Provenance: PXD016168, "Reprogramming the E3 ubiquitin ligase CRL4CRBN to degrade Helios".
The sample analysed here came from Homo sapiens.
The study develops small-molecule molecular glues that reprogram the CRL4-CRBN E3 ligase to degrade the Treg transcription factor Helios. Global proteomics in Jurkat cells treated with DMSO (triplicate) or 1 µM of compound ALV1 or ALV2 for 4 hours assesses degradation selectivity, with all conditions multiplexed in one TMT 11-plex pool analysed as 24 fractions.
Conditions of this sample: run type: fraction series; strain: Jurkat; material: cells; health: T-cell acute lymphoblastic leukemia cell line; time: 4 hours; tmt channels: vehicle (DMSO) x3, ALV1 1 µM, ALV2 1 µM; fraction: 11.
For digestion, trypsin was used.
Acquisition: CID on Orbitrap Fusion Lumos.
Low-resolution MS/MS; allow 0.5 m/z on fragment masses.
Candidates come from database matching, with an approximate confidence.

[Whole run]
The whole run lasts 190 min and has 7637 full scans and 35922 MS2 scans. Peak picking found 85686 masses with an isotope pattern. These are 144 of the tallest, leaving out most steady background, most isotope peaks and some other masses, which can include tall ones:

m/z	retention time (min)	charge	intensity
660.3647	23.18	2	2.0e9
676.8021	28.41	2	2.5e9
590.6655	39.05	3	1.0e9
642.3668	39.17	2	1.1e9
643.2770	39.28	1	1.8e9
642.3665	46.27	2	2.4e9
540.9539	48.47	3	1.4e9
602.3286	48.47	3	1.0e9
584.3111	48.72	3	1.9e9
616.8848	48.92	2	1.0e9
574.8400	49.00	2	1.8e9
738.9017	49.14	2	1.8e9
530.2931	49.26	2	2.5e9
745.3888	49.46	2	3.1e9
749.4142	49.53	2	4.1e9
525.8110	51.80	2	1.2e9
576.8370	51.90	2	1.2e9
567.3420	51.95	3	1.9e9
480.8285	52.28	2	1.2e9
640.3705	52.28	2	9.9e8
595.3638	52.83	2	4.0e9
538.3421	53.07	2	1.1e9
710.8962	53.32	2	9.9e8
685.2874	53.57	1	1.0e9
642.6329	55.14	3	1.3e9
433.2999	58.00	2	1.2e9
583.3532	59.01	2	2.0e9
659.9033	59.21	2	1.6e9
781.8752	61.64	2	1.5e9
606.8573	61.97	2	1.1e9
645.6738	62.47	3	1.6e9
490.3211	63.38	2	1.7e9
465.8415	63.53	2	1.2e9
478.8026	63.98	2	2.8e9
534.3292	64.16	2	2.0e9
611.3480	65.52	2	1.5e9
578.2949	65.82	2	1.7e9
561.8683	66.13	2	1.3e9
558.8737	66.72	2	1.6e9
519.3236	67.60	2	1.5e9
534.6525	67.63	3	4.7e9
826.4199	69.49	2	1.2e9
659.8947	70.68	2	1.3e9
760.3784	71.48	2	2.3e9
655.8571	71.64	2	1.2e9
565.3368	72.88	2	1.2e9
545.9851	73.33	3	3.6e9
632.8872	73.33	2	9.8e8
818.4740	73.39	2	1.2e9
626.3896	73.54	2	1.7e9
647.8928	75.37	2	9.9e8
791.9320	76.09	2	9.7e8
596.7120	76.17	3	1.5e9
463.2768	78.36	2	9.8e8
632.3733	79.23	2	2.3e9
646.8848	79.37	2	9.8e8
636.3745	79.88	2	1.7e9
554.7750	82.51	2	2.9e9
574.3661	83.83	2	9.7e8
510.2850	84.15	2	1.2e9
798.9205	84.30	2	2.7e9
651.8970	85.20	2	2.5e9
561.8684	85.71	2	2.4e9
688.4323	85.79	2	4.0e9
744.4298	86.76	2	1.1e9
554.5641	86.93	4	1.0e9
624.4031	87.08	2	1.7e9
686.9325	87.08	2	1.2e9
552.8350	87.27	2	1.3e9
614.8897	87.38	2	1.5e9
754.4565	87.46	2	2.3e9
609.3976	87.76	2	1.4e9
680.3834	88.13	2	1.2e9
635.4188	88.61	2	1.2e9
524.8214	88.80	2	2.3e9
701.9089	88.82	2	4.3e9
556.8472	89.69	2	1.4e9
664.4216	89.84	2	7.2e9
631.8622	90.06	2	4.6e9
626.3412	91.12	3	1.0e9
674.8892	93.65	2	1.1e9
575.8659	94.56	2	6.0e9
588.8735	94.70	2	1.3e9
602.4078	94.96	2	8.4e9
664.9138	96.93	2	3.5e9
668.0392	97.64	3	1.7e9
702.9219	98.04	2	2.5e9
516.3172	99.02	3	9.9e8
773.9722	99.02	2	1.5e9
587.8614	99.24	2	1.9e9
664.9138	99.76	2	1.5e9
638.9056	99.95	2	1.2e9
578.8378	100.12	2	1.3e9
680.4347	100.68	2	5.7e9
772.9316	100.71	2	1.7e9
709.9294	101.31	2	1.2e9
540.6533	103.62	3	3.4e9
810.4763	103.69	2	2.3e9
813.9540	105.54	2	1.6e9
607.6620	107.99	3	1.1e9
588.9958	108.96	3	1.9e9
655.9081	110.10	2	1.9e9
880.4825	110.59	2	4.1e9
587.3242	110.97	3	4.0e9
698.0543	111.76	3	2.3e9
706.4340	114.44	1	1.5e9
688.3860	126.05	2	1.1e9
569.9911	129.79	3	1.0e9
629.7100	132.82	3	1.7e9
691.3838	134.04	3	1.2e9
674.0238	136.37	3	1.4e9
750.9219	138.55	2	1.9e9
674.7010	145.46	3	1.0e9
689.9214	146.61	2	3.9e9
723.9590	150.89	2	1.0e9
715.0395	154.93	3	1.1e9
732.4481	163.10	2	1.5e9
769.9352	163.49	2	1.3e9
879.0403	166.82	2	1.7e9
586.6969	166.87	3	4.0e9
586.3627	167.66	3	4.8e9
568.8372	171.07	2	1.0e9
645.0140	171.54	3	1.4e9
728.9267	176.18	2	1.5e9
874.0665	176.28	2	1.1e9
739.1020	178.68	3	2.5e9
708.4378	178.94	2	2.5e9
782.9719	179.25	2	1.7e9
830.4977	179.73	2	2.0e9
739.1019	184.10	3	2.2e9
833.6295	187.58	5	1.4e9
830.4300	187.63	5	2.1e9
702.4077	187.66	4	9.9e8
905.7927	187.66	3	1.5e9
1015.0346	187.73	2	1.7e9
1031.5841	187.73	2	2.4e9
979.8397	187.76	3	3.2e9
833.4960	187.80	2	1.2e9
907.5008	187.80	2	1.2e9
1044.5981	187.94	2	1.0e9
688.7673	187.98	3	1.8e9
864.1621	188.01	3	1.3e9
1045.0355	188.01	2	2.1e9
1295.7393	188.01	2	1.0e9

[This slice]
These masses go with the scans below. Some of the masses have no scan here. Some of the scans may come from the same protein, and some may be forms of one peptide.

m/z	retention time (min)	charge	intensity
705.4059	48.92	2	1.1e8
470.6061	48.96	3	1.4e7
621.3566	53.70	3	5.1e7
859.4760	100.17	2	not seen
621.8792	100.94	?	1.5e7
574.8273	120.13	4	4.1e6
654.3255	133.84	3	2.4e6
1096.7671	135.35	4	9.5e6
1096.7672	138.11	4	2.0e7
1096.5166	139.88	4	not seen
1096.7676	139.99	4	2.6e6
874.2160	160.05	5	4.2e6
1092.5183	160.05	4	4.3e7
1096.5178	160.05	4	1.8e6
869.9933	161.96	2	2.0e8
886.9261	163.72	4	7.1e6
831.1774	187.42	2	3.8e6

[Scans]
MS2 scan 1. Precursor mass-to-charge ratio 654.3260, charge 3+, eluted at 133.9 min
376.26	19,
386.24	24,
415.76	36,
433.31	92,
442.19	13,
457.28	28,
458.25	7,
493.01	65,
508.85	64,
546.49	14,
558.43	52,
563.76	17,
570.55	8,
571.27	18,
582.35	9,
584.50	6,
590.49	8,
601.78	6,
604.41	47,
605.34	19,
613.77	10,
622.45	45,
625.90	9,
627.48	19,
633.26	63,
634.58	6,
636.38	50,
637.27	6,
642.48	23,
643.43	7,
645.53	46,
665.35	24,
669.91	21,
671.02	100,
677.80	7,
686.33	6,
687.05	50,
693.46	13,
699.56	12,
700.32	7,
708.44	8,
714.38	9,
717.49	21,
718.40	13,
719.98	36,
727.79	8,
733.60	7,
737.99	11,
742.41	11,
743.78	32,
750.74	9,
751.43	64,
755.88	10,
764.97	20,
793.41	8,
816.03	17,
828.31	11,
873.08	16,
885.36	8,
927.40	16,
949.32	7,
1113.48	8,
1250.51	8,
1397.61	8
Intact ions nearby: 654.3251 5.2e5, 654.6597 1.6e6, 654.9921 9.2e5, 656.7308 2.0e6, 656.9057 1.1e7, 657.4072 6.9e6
Explained peaks:
376.26	y1
433.31	y2
442.19	b4-H2O
508.85	y6^2
546.49	y3
558.43	y7^2
571.27	b5-H2O
582.35	y12^3
622.45	y8^2
625.90	b10-H2O^2
634.58	b10^2
677.80	y9-H2O^2
687.05	y9^2
693.46	y4
699.56	b11-H2O^2
708.44	b11^2
742.41	y10-H2O^2
751.43	y10^2
755.88	b12-H2O^2
764.97	b12^2
793.41	b13^2
816.03	y11^2
828.31	b7-H2O
873.08	y12^2
927.40	b8-H2O
1113.48	b9-H2O
1250.51	b10-H2O
1397.61	b11-H2O
Call: ESNEEEQVWHFLGK(+229.16)
P(correct): 99%
Runners-up: nothing close
Protein: Inorganic pyrophosphatase 2, mitochondrial (PPA2, Q9H2U2)

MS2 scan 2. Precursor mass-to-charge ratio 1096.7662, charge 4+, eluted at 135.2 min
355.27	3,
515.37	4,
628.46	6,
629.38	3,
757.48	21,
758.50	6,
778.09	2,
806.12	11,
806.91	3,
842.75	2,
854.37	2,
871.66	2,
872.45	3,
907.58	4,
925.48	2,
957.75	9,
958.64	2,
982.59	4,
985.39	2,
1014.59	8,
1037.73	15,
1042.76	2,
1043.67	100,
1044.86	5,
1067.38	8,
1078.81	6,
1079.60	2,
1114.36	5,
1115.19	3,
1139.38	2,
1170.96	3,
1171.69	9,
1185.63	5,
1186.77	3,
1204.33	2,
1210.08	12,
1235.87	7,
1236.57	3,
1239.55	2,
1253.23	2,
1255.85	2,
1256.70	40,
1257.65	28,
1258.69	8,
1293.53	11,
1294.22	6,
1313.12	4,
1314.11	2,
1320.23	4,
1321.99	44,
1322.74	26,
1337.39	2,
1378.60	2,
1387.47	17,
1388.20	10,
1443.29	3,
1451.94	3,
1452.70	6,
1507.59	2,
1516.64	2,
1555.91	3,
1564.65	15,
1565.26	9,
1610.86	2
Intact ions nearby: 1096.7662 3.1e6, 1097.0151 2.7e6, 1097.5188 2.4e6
Explained peaks:
515.37	b3
628.46	b4
629.38	b4 M+1
757.48	b5
758.50	b5 M+1
806.12	b13^2
854.37	b6
907.58	y11^2
957.75	b16^2
1014.59	y13^2
1037.73	y23-H2O^3
1043.67	y23^3
1067.38	y24^3
1171.69	y16^2
1185.63	b9
1186.77	b9 M+1
1210.08	y28^3
1253.23	y29^3
1256.70	b10
1257.65	b10 M+1
1293.53	y18^2
1313.12	y19-H2O^2
1321.99	y19^2
1387.47	y20^2
1443.29	y21-H2O^2
1555.91	y9
1564.65	y23^2
1610.86	b13
Call: (+229.16)-EGVIEPDTDAPQEMGDENAEITEEMM(+15.99)DQAN(+0.98)DK(+229.16)K(+229.16)
P(correct): 50%
Runners-up: (+229.16)-EGVIEPDTDAPQEMGDENAEITEEMM(+15.99)DQ(+0.98)ANDK(+229.16)K(+229.16), probability 20%; (+229.16)-EGVIEPDTDAPQEMGDENAEITEEM(+15.99)MDQ(+0.98)ANDK(+229.16)K(+229.16), probability 15%; (+229.16)-EGVIEPDTDAPQEMGDEN(+0.98)AEITEEMM(+15.99)DQANDK(+229.16)K(+229.16), probability 5%
Localization is not certain.
Protein: Hsc70-interacting protein (ST13, P50502)

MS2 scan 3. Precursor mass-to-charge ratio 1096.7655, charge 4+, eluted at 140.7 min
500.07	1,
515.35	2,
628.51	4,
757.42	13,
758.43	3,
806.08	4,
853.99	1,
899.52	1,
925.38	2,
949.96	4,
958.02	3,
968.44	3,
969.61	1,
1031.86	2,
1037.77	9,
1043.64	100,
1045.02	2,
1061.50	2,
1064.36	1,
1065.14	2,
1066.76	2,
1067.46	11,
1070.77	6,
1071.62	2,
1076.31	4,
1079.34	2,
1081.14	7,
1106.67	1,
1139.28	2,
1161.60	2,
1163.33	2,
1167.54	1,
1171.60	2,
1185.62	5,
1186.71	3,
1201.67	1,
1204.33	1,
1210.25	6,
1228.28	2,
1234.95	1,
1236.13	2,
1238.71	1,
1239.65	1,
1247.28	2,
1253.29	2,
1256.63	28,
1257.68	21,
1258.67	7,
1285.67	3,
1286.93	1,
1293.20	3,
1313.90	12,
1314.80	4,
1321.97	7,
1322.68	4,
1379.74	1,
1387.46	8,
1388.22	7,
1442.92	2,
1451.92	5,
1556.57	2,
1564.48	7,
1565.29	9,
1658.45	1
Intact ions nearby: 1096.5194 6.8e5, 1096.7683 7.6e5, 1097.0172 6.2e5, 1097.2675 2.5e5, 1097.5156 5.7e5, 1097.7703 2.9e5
Explained peaks:
515.35	b3
628.51	b4
757.42	b5
758.43	b5 M+1
1037.77	y23-H2O^3
1043.64	y23^3
1067.46	y24^3
1161.60	y6
1185.62	b9
1186.71	b9 M+1
1256.63	b10
1257.68	b10 M+1
1313.90	y19-NH3^2
1387.46	y20^2
Call: (+229.16)-EGVIEPDTDAPQEMGDEN(+0.98)AEITEEMM(+15.99)DQANDK(+229.16)K(+229.16)
P(correct): 30%
Runners-up: (+229.16)-EGVIEPDTDAPQEMGDEN(+0.98)AEITEEM(+15.99)MDQANDK(+229.16)K(+229.16), probability 30%; (+229.16)-EGVIEPDTDAPQEM(+15.99)GDENAEITEEMMDQAN(+0.98)DK(+229.16)K(+229.16), probability 10%
Localization is not certain.
Protein: Hsc70-interacting protein (ST13, P50502), if the peptide is right

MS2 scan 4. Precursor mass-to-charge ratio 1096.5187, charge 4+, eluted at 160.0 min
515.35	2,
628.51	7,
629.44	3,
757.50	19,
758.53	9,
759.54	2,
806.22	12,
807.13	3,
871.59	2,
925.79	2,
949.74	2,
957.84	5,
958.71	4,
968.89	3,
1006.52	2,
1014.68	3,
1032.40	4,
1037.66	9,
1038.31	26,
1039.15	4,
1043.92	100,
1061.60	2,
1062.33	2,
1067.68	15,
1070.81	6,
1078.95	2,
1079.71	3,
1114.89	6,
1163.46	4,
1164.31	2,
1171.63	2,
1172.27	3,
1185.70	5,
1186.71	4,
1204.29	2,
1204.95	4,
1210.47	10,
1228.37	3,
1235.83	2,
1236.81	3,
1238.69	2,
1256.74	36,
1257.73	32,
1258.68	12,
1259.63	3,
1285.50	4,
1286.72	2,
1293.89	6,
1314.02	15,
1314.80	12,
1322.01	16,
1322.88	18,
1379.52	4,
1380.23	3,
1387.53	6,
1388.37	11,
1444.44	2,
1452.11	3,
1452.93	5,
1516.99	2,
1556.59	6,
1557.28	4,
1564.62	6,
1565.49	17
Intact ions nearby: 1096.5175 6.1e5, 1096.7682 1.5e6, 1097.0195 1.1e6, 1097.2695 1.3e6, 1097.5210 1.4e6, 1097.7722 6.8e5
Explained peaks:
515.35	b3
628.51	b4
629.44	b4 M+1
757.50	b5
758.53	b5 M+1
806.22	b13^2
1185.70	b9
1186.71	b9 M+1
1238.69	b10-H2O
1256.74	b10
1257.73	b10 M+1
1322.01	y19^2
Call: (+229.16)-EGVIEPDTDAPQEMGDENAEITEEMM(+15.99)DQANDK(+229.16)K(+229.16)
P(correct): 35%
Runners-up: (+229.16)-EGVIEPDTDAPQEMGDENAEITEEM(+15.99)MDQANDK(+229.16)K(+229.16), probability 30%; (+229.16)-EGVIEPDTDAPQEM(+15.99)GDENAEITEEMMDQANDK(+229.16)K(+229.16), probability 25%
Localization is not certain.
Protein: Hsc70-interacting protein (ST13, P50502)

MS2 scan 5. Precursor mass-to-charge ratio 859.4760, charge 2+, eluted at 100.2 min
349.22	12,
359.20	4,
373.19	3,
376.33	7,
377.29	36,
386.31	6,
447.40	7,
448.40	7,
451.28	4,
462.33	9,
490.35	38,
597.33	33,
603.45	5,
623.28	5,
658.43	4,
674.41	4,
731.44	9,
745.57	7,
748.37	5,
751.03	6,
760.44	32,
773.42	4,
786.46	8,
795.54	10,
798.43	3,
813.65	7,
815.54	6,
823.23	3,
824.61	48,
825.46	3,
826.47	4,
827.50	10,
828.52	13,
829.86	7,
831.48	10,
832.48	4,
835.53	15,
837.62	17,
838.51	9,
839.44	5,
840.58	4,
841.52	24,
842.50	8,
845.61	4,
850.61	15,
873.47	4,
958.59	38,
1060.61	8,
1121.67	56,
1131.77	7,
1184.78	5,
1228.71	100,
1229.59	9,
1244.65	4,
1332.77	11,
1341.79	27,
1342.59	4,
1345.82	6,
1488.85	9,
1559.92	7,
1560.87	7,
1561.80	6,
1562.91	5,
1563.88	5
Explained peaks:
349.22	a1
373.19	y3
377.29	b1
462.33	a2
490.35	b2
658.43	b4
745.57	b5
773.42	y7
841.52	b6-NH3
850.61	precursor-H2O^2
1060.61	y10
1131.77	y11
1228.71	y12
1229.59	y12 M+1
1244.65	b10
1341.79	y13
1345.82	b11
Call: (+229.16)-FLPASLSANNTPTR
P(correct): 99%
Runners-up: nothing close
Protein: Cell division cycle protein 23 homolog (CDC23, Q9UJX2)

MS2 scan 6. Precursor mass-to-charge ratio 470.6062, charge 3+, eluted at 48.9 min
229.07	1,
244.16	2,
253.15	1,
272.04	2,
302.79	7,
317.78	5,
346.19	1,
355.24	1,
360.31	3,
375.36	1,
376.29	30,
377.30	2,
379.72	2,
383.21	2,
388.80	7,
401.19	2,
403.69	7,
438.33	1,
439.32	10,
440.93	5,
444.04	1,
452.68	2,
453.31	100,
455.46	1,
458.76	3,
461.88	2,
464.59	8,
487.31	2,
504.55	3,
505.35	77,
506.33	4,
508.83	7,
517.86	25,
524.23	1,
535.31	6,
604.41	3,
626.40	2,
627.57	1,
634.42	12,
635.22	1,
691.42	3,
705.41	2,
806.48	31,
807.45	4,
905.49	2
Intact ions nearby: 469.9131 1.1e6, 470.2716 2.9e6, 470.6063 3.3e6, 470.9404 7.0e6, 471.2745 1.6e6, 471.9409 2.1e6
Explained peaks:
302.79	y3^2
317.78	b4^2
360.31	y4^2
376.29	y1
377.30	y1 M+1
388.80	y5^2
403.69	b6^2
453.31	b7^2
505.35	y2
506.33	y2 M+1
508.83	b8-H2O^2
517.86	b8^2
535.31	b3
604.41	y3
634.42	b4
691.42	b5
806.48	b6
807.45	b6 M+1
905.49	b7
Call: (+229.16)-AYAVGDVEK(+229.16)
P(correct): 99%
Runners-up: nothing close
Protein: Cell division cycle protein 23 homolog (CDC23, Q9UJX2)

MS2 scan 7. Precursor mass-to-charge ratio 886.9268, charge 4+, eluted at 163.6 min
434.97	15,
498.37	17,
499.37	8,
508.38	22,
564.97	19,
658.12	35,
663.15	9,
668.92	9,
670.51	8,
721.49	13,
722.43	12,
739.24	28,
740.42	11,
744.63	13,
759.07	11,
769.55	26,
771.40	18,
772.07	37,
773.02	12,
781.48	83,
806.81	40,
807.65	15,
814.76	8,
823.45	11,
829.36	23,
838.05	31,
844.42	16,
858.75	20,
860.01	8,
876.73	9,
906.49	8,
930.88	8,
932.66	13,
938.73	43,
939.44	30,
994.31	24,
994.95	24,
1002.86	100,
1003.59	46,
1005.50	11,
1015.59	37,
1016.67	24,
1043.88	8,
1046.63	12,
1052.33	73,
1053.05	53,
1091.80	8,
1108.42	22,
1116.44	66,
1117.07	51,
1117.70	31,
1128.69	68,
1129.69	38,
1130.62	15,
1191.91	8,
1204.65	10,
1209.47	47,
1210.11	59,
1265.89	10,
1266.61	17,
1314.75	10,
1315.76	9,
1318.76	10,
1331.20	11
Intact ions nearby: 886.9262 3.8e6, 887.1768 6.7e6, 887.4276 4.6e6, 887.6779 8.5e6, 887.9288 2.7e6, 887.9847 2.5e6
Explained peaks:
498.37	b4
668.92	y16^3
721.49	b7-H2O
744.63	y18^3
759.07	y12^2
806.81	y19^3
844.42	y20^3
858.75	y14^2
906.49	b15-H2O^2
938.73	y15^2
1002.86	y16^2
1015.59	b9
1016.67	b9 M+1
1043.88	y17-NH3^2
1052.33	y17^2
1116.44	y18^2
1128.69	b10
1129.69	b10 M+1
1209.47	y19^2
1265.89	y20^2
1314.75	b11
1315.76	b11 M+1
Call: (+229.16)-GPGGPGSFELWQVQC(+57.02)AQSFQAGHHYWEVR
P(correct): 90%
Runners-up: nothing close
Protein: E3 ubiquitin-protein ligase TRIM65 (TRIM65, Q6PJ69)

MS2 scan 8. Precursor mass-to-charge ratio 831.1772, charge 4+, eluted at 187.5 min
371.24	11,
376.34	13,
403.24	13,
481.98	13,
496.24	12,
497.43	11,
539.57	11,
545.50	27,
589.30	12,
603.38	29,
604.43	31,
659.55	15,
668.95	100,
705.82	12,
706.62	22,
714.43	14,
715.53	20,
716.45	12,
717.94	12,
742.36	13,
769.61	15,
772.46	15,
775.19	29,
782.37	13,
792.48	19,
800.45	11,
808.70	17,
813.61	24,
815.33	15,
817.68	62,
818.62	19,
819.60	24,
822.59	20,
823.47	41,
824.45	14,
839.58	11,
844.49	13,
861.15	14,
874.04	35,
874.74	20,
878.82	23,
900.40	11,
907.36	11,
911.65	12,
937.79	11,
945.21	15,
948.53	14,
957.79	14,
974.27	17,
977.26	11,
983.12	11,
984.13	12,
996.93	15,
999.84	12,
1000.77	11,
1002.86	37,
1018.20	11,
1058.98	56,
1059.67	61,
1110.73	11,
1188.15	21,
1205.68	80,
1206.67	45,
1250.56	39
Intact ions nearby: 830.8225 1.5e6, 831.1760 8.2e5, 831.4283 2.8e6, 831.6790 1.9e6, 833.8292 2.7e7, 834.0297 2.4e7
Explained peaks: nothing assigned
Call: no confident match

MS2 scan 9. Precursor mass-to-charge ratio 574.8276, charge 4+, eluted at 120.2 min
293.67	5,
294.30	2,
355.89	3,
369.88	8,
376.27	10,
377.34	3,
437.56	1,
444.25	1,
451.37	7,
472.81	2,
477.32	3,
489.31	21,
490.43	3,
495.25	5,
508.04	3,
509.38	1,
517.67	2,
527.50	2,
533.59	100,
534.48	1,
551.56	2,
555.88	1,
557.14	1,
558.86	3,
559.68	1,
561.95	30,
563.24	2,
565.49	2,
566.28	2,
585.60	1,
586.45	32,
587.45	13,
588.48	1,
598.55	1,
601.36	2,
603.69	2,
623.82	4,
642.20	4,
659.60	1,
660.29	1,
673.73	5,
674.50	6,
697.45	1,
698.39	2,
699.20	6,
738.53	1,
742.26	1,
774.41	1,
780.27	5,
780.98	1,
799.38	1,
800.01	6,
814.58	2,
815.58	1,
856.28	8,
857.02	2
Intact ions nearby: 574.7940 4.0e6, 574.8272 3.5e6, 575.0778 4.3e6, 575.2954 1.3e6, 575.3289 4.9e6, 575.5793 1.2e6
Explained peaks:
293.67	y3^2
369.88	b5^2
376.27	y1
377.34	y1 M+1
451.37	b6^2
489.31	y2
490.43	y2 M+1
533.59	b12^3
586.45	y3
587.45	y3 M+1
601.36	b4
698.39	y10^2
856.28	b13^2
Call: (+229.16)-NVTGHYISPFHDIPLK(+229.16)
P(correct): 99%
Runners-up: nothing close
Protein: Inorganic pyrophosphatase 2, mitochondrial (PPA2, Q9H2U2)

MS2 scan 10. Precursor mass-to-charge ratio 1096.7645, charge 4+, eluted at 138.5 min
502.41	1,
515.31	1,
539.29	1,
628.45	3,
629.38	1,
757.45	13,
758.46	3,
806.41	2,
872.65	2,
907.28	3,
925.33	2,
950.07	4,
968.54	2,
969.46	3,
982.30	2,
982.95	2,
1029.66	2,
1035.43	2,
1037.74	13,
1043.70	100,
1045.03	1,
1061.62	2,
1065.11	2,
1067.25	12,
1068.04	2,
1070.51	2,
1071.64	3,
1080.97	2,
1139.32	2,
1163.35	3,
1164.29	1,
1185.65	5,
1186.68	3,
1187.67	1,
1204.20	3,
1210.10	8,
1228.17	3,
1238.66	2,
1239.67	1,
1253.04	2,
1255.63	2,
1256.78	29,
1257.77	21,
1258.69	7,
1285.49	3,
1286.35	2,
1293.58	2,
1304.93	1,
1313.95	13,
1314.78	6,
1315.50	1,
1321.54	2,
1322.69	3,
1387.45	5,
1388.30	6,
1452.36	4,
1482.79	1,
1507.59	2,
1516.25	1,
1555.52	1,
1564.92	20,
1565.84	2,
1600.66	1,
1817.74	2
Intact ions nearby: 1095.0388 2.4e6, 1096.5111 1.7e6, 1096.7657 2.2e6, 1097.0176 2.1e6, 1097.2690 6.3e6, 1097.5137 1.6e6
Explained peaks:
628.45	b4
629.38	b4 M+1
757.45	b5
758.46	b5 M+1
950.07	y12^2
969.46	b7
1037.74	y23-H2O^3
1043.70	y23^3
1067.25	y24^3
1185.65	b9
1186.68	b9 M+1
1210.10	y28^3
1228.17	y17^2
1238.66	b10-H2O
1239.67	b10-H2O M+1
1253.04	y29^3
1256.78	b10
1257.77	b10 M+1
1313.95	y19^2
1452.36	y21^2
1564.92	y23^2
Call: (+229.16)-EGVIEPDTDAPQEM(+15.99)GDENAEITEEMMDQAN(+0.98)DK(+229.16)K(+229.16)
P(correct): 40%
Runners-up: (+229.16)-EGVIEPDTDAPQEM(+15.99)GDEN(+0.98)AEITEEMMDQANDK(+229.16)K(+229.16), probability 25%; (+229.16)-EGVIEPDTDAPQEM(+15.99)GDENAEITEEMMDQ(+0.98)ANDK(+229.16)K(+229.16), probability 15%
Localization is not certain.
Protein: Hsc70-interacting protein (ST13, P50502), if the peptide is right

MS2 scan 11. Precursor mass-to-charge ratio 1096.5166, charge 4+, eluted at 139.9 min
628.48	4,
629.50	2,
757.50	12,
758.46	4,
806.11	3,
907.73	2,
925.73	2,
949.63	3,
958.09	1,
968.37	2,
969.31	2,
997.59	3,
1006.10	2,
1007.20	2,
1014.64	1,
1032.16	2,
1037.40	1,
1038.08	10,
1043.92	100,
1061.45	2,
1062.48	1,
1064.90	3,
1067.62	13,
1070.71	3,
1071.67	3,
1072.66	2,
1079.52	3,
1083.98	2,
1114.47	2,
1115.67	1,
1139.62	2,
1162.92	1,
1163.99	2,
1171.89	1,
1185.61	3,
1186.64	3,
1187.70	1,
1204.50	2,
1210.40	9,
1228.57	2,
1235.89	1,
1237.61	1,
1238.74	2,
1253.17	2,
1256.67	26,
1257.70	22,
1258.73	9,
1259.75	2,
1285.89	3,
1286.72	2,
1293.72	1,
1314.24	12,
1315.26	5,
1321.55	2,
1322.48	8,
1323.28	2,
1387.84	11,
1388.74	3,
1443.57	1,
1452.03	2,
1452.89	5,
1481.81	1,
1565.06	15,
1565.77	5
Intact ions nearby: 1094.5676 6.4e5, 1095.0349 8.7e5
Explained peaks:
628.48	b4
629.50	b4 M+1
757.50	b5
758.46	b5 M+1
949.63	y12^2
1185.61	b9
1256.67	b10
1257.70	b10 M+1
Call: (+229.16)-EGVIEPDTDAPQEM(+15.99)GDENAEITEEMMDQANDK(+229.16)K(+229.16)
P(correct): 55%
Runners-up: (+229.16)-EGVIEPDTDAPQEMGDENAEITEEMM(+15.99)DQANDK(+229.16)K(+229.16), probability 20%; (+229.16)-EGVIEPDTDAPQEMGDENAEITEEM(+15.99)MDQANDK(+229.16)K(+229.16), probability 15%
Localization is not certain.
Protein: Hsc70-interacting protein (ST13, P50502)

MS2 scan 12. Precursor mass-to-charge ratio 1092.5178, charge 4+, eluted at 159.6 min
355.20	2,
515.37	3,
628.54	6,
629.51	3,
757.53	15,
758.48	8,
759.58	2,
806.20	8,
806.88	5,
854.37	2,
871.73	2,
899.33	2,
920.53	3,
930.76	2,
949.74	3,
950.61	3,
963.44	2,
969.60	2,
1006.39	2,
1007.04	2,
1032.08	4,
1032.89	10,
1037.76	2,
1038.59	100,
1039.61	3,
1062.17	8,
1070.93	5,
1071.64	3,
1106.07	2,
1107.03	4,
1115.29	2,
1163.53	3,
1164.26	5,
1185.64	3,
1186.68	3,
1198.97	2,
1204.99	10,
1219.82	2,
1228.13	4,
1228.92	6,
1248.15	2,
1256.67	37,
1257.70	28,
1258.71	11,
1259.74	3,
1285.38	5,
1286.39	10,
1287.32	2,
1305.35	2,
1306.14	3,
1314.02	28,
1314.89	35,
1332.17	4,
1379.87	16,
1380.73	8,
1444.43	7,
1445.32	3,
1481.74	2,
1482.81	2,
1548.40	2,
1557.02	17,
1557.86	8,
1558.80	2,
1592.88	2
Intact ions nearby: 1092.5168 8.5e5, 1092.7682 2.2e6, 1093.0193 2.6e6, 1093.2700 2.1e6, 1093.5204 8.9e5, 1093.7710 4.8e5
Explained peaks:
515.37	b3
628.54	b4
629.51	b4 M+1
757.53	b5
758.48	b5 M+1
806.20	b13^2
949.74	y12^2
969.60	b7
1185.64	b9
1256.67	b10
1257.70	b10 M+1
1286.39	b22^2
1314.02	y19^2
Call: (+229.16)-EGVIEPDTDAPQEMGDENAEITEEMMDQANDK(+229.16)K(+229.16)
P(correct): 99%
Runners-up: nothing close
Protein: Hsc70-interacting protein (ST13, P50502)

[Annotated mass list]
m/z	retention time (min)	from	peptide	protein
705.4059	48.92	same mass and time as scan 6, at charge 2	(+229.16)-AYAVGDVEK(+229.16)	CDC23
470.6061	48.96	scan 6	(+229.16)-AYAVGDVEK(+229.16)	CDC23
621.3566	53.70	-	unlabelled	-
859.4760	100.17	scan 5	(+229.16)-FLPASLSANNTPTR	CDC23
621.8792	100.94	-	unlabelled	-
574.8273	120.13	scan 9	(+229.16)-NVTGHYISPFHDIPLK(+229.16)	PPA2
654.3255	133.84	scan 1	ESNEEEQVWHFLGK(+229.16)	PPA2
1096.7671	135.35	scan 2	(+229.16)-EGVIEPDTDAPQEMGDENAEITEEMM(+15.99)DQAN(+0.98)DK(+229.16)K(+229.16) (site uncertain)	ST13
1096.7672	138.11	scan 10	(+229.16)-EGVIEPDTDAPQEM(+15.99)GDENAEITEEMMDQAN(+0.98)DK(+229.16)K(+229.16) (only a guess)	ST13, if the peptide is right
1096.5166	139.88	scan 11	(+229.16)-EGVIEPDTDAPQEM(+15.99)GDENAEITEEMMDQANDK(+229.16)K(+229.16) (site uncertain)	ST13
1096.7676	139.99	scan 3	(+229.16)-EGVIEPDTDAPQEMGDEN(+0.98)AEITEEMM(+15.99)DQANDK(+229.16)K(+229.16) (only a guess)	ST13, if the peptide is right
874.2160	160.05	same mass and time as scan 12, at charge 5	(+229.16)-EGVIEPDTDAPQEMGDENAEITEEMMDQANDK(+229.16)K(+229.16)	ST13
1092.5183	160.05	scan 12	(+229.16)-EGVIEPDTDAPQEMGDENAEITEEMMDQANDK(+229.16)K(+229.16)	ST13
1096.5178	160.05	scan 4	(+229.16)-EGVIEPDTDAPQEMGDENAEITEEMM(+15.99)DQANDK(+229.16)K(+229.16) (site uncertain)	ST13
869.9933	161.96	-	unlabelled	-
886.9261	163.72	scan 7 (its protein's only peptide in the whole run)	(+229.16)-GPGGPGSFELWQVQC(+57.02)AQSFQAGHHYWEVR	TRIM65 (rests on one peptide)
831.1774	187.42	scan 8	unlabelled	-

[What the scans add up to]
- Scans 1 and 9: 2 peptides of Inorganic pyrophosphatase 2, mitochondrial (PPA2, Q9H2U2). These scans cover residues 54-69 and 321-334 of its 334 residues.
- Scans 5 and 6: 2 peptides of Cell division cycle protein 23 homolog (CDC23, Q9UJX2). These scans cover residues 459-467 and 572-585 of its 597 residues.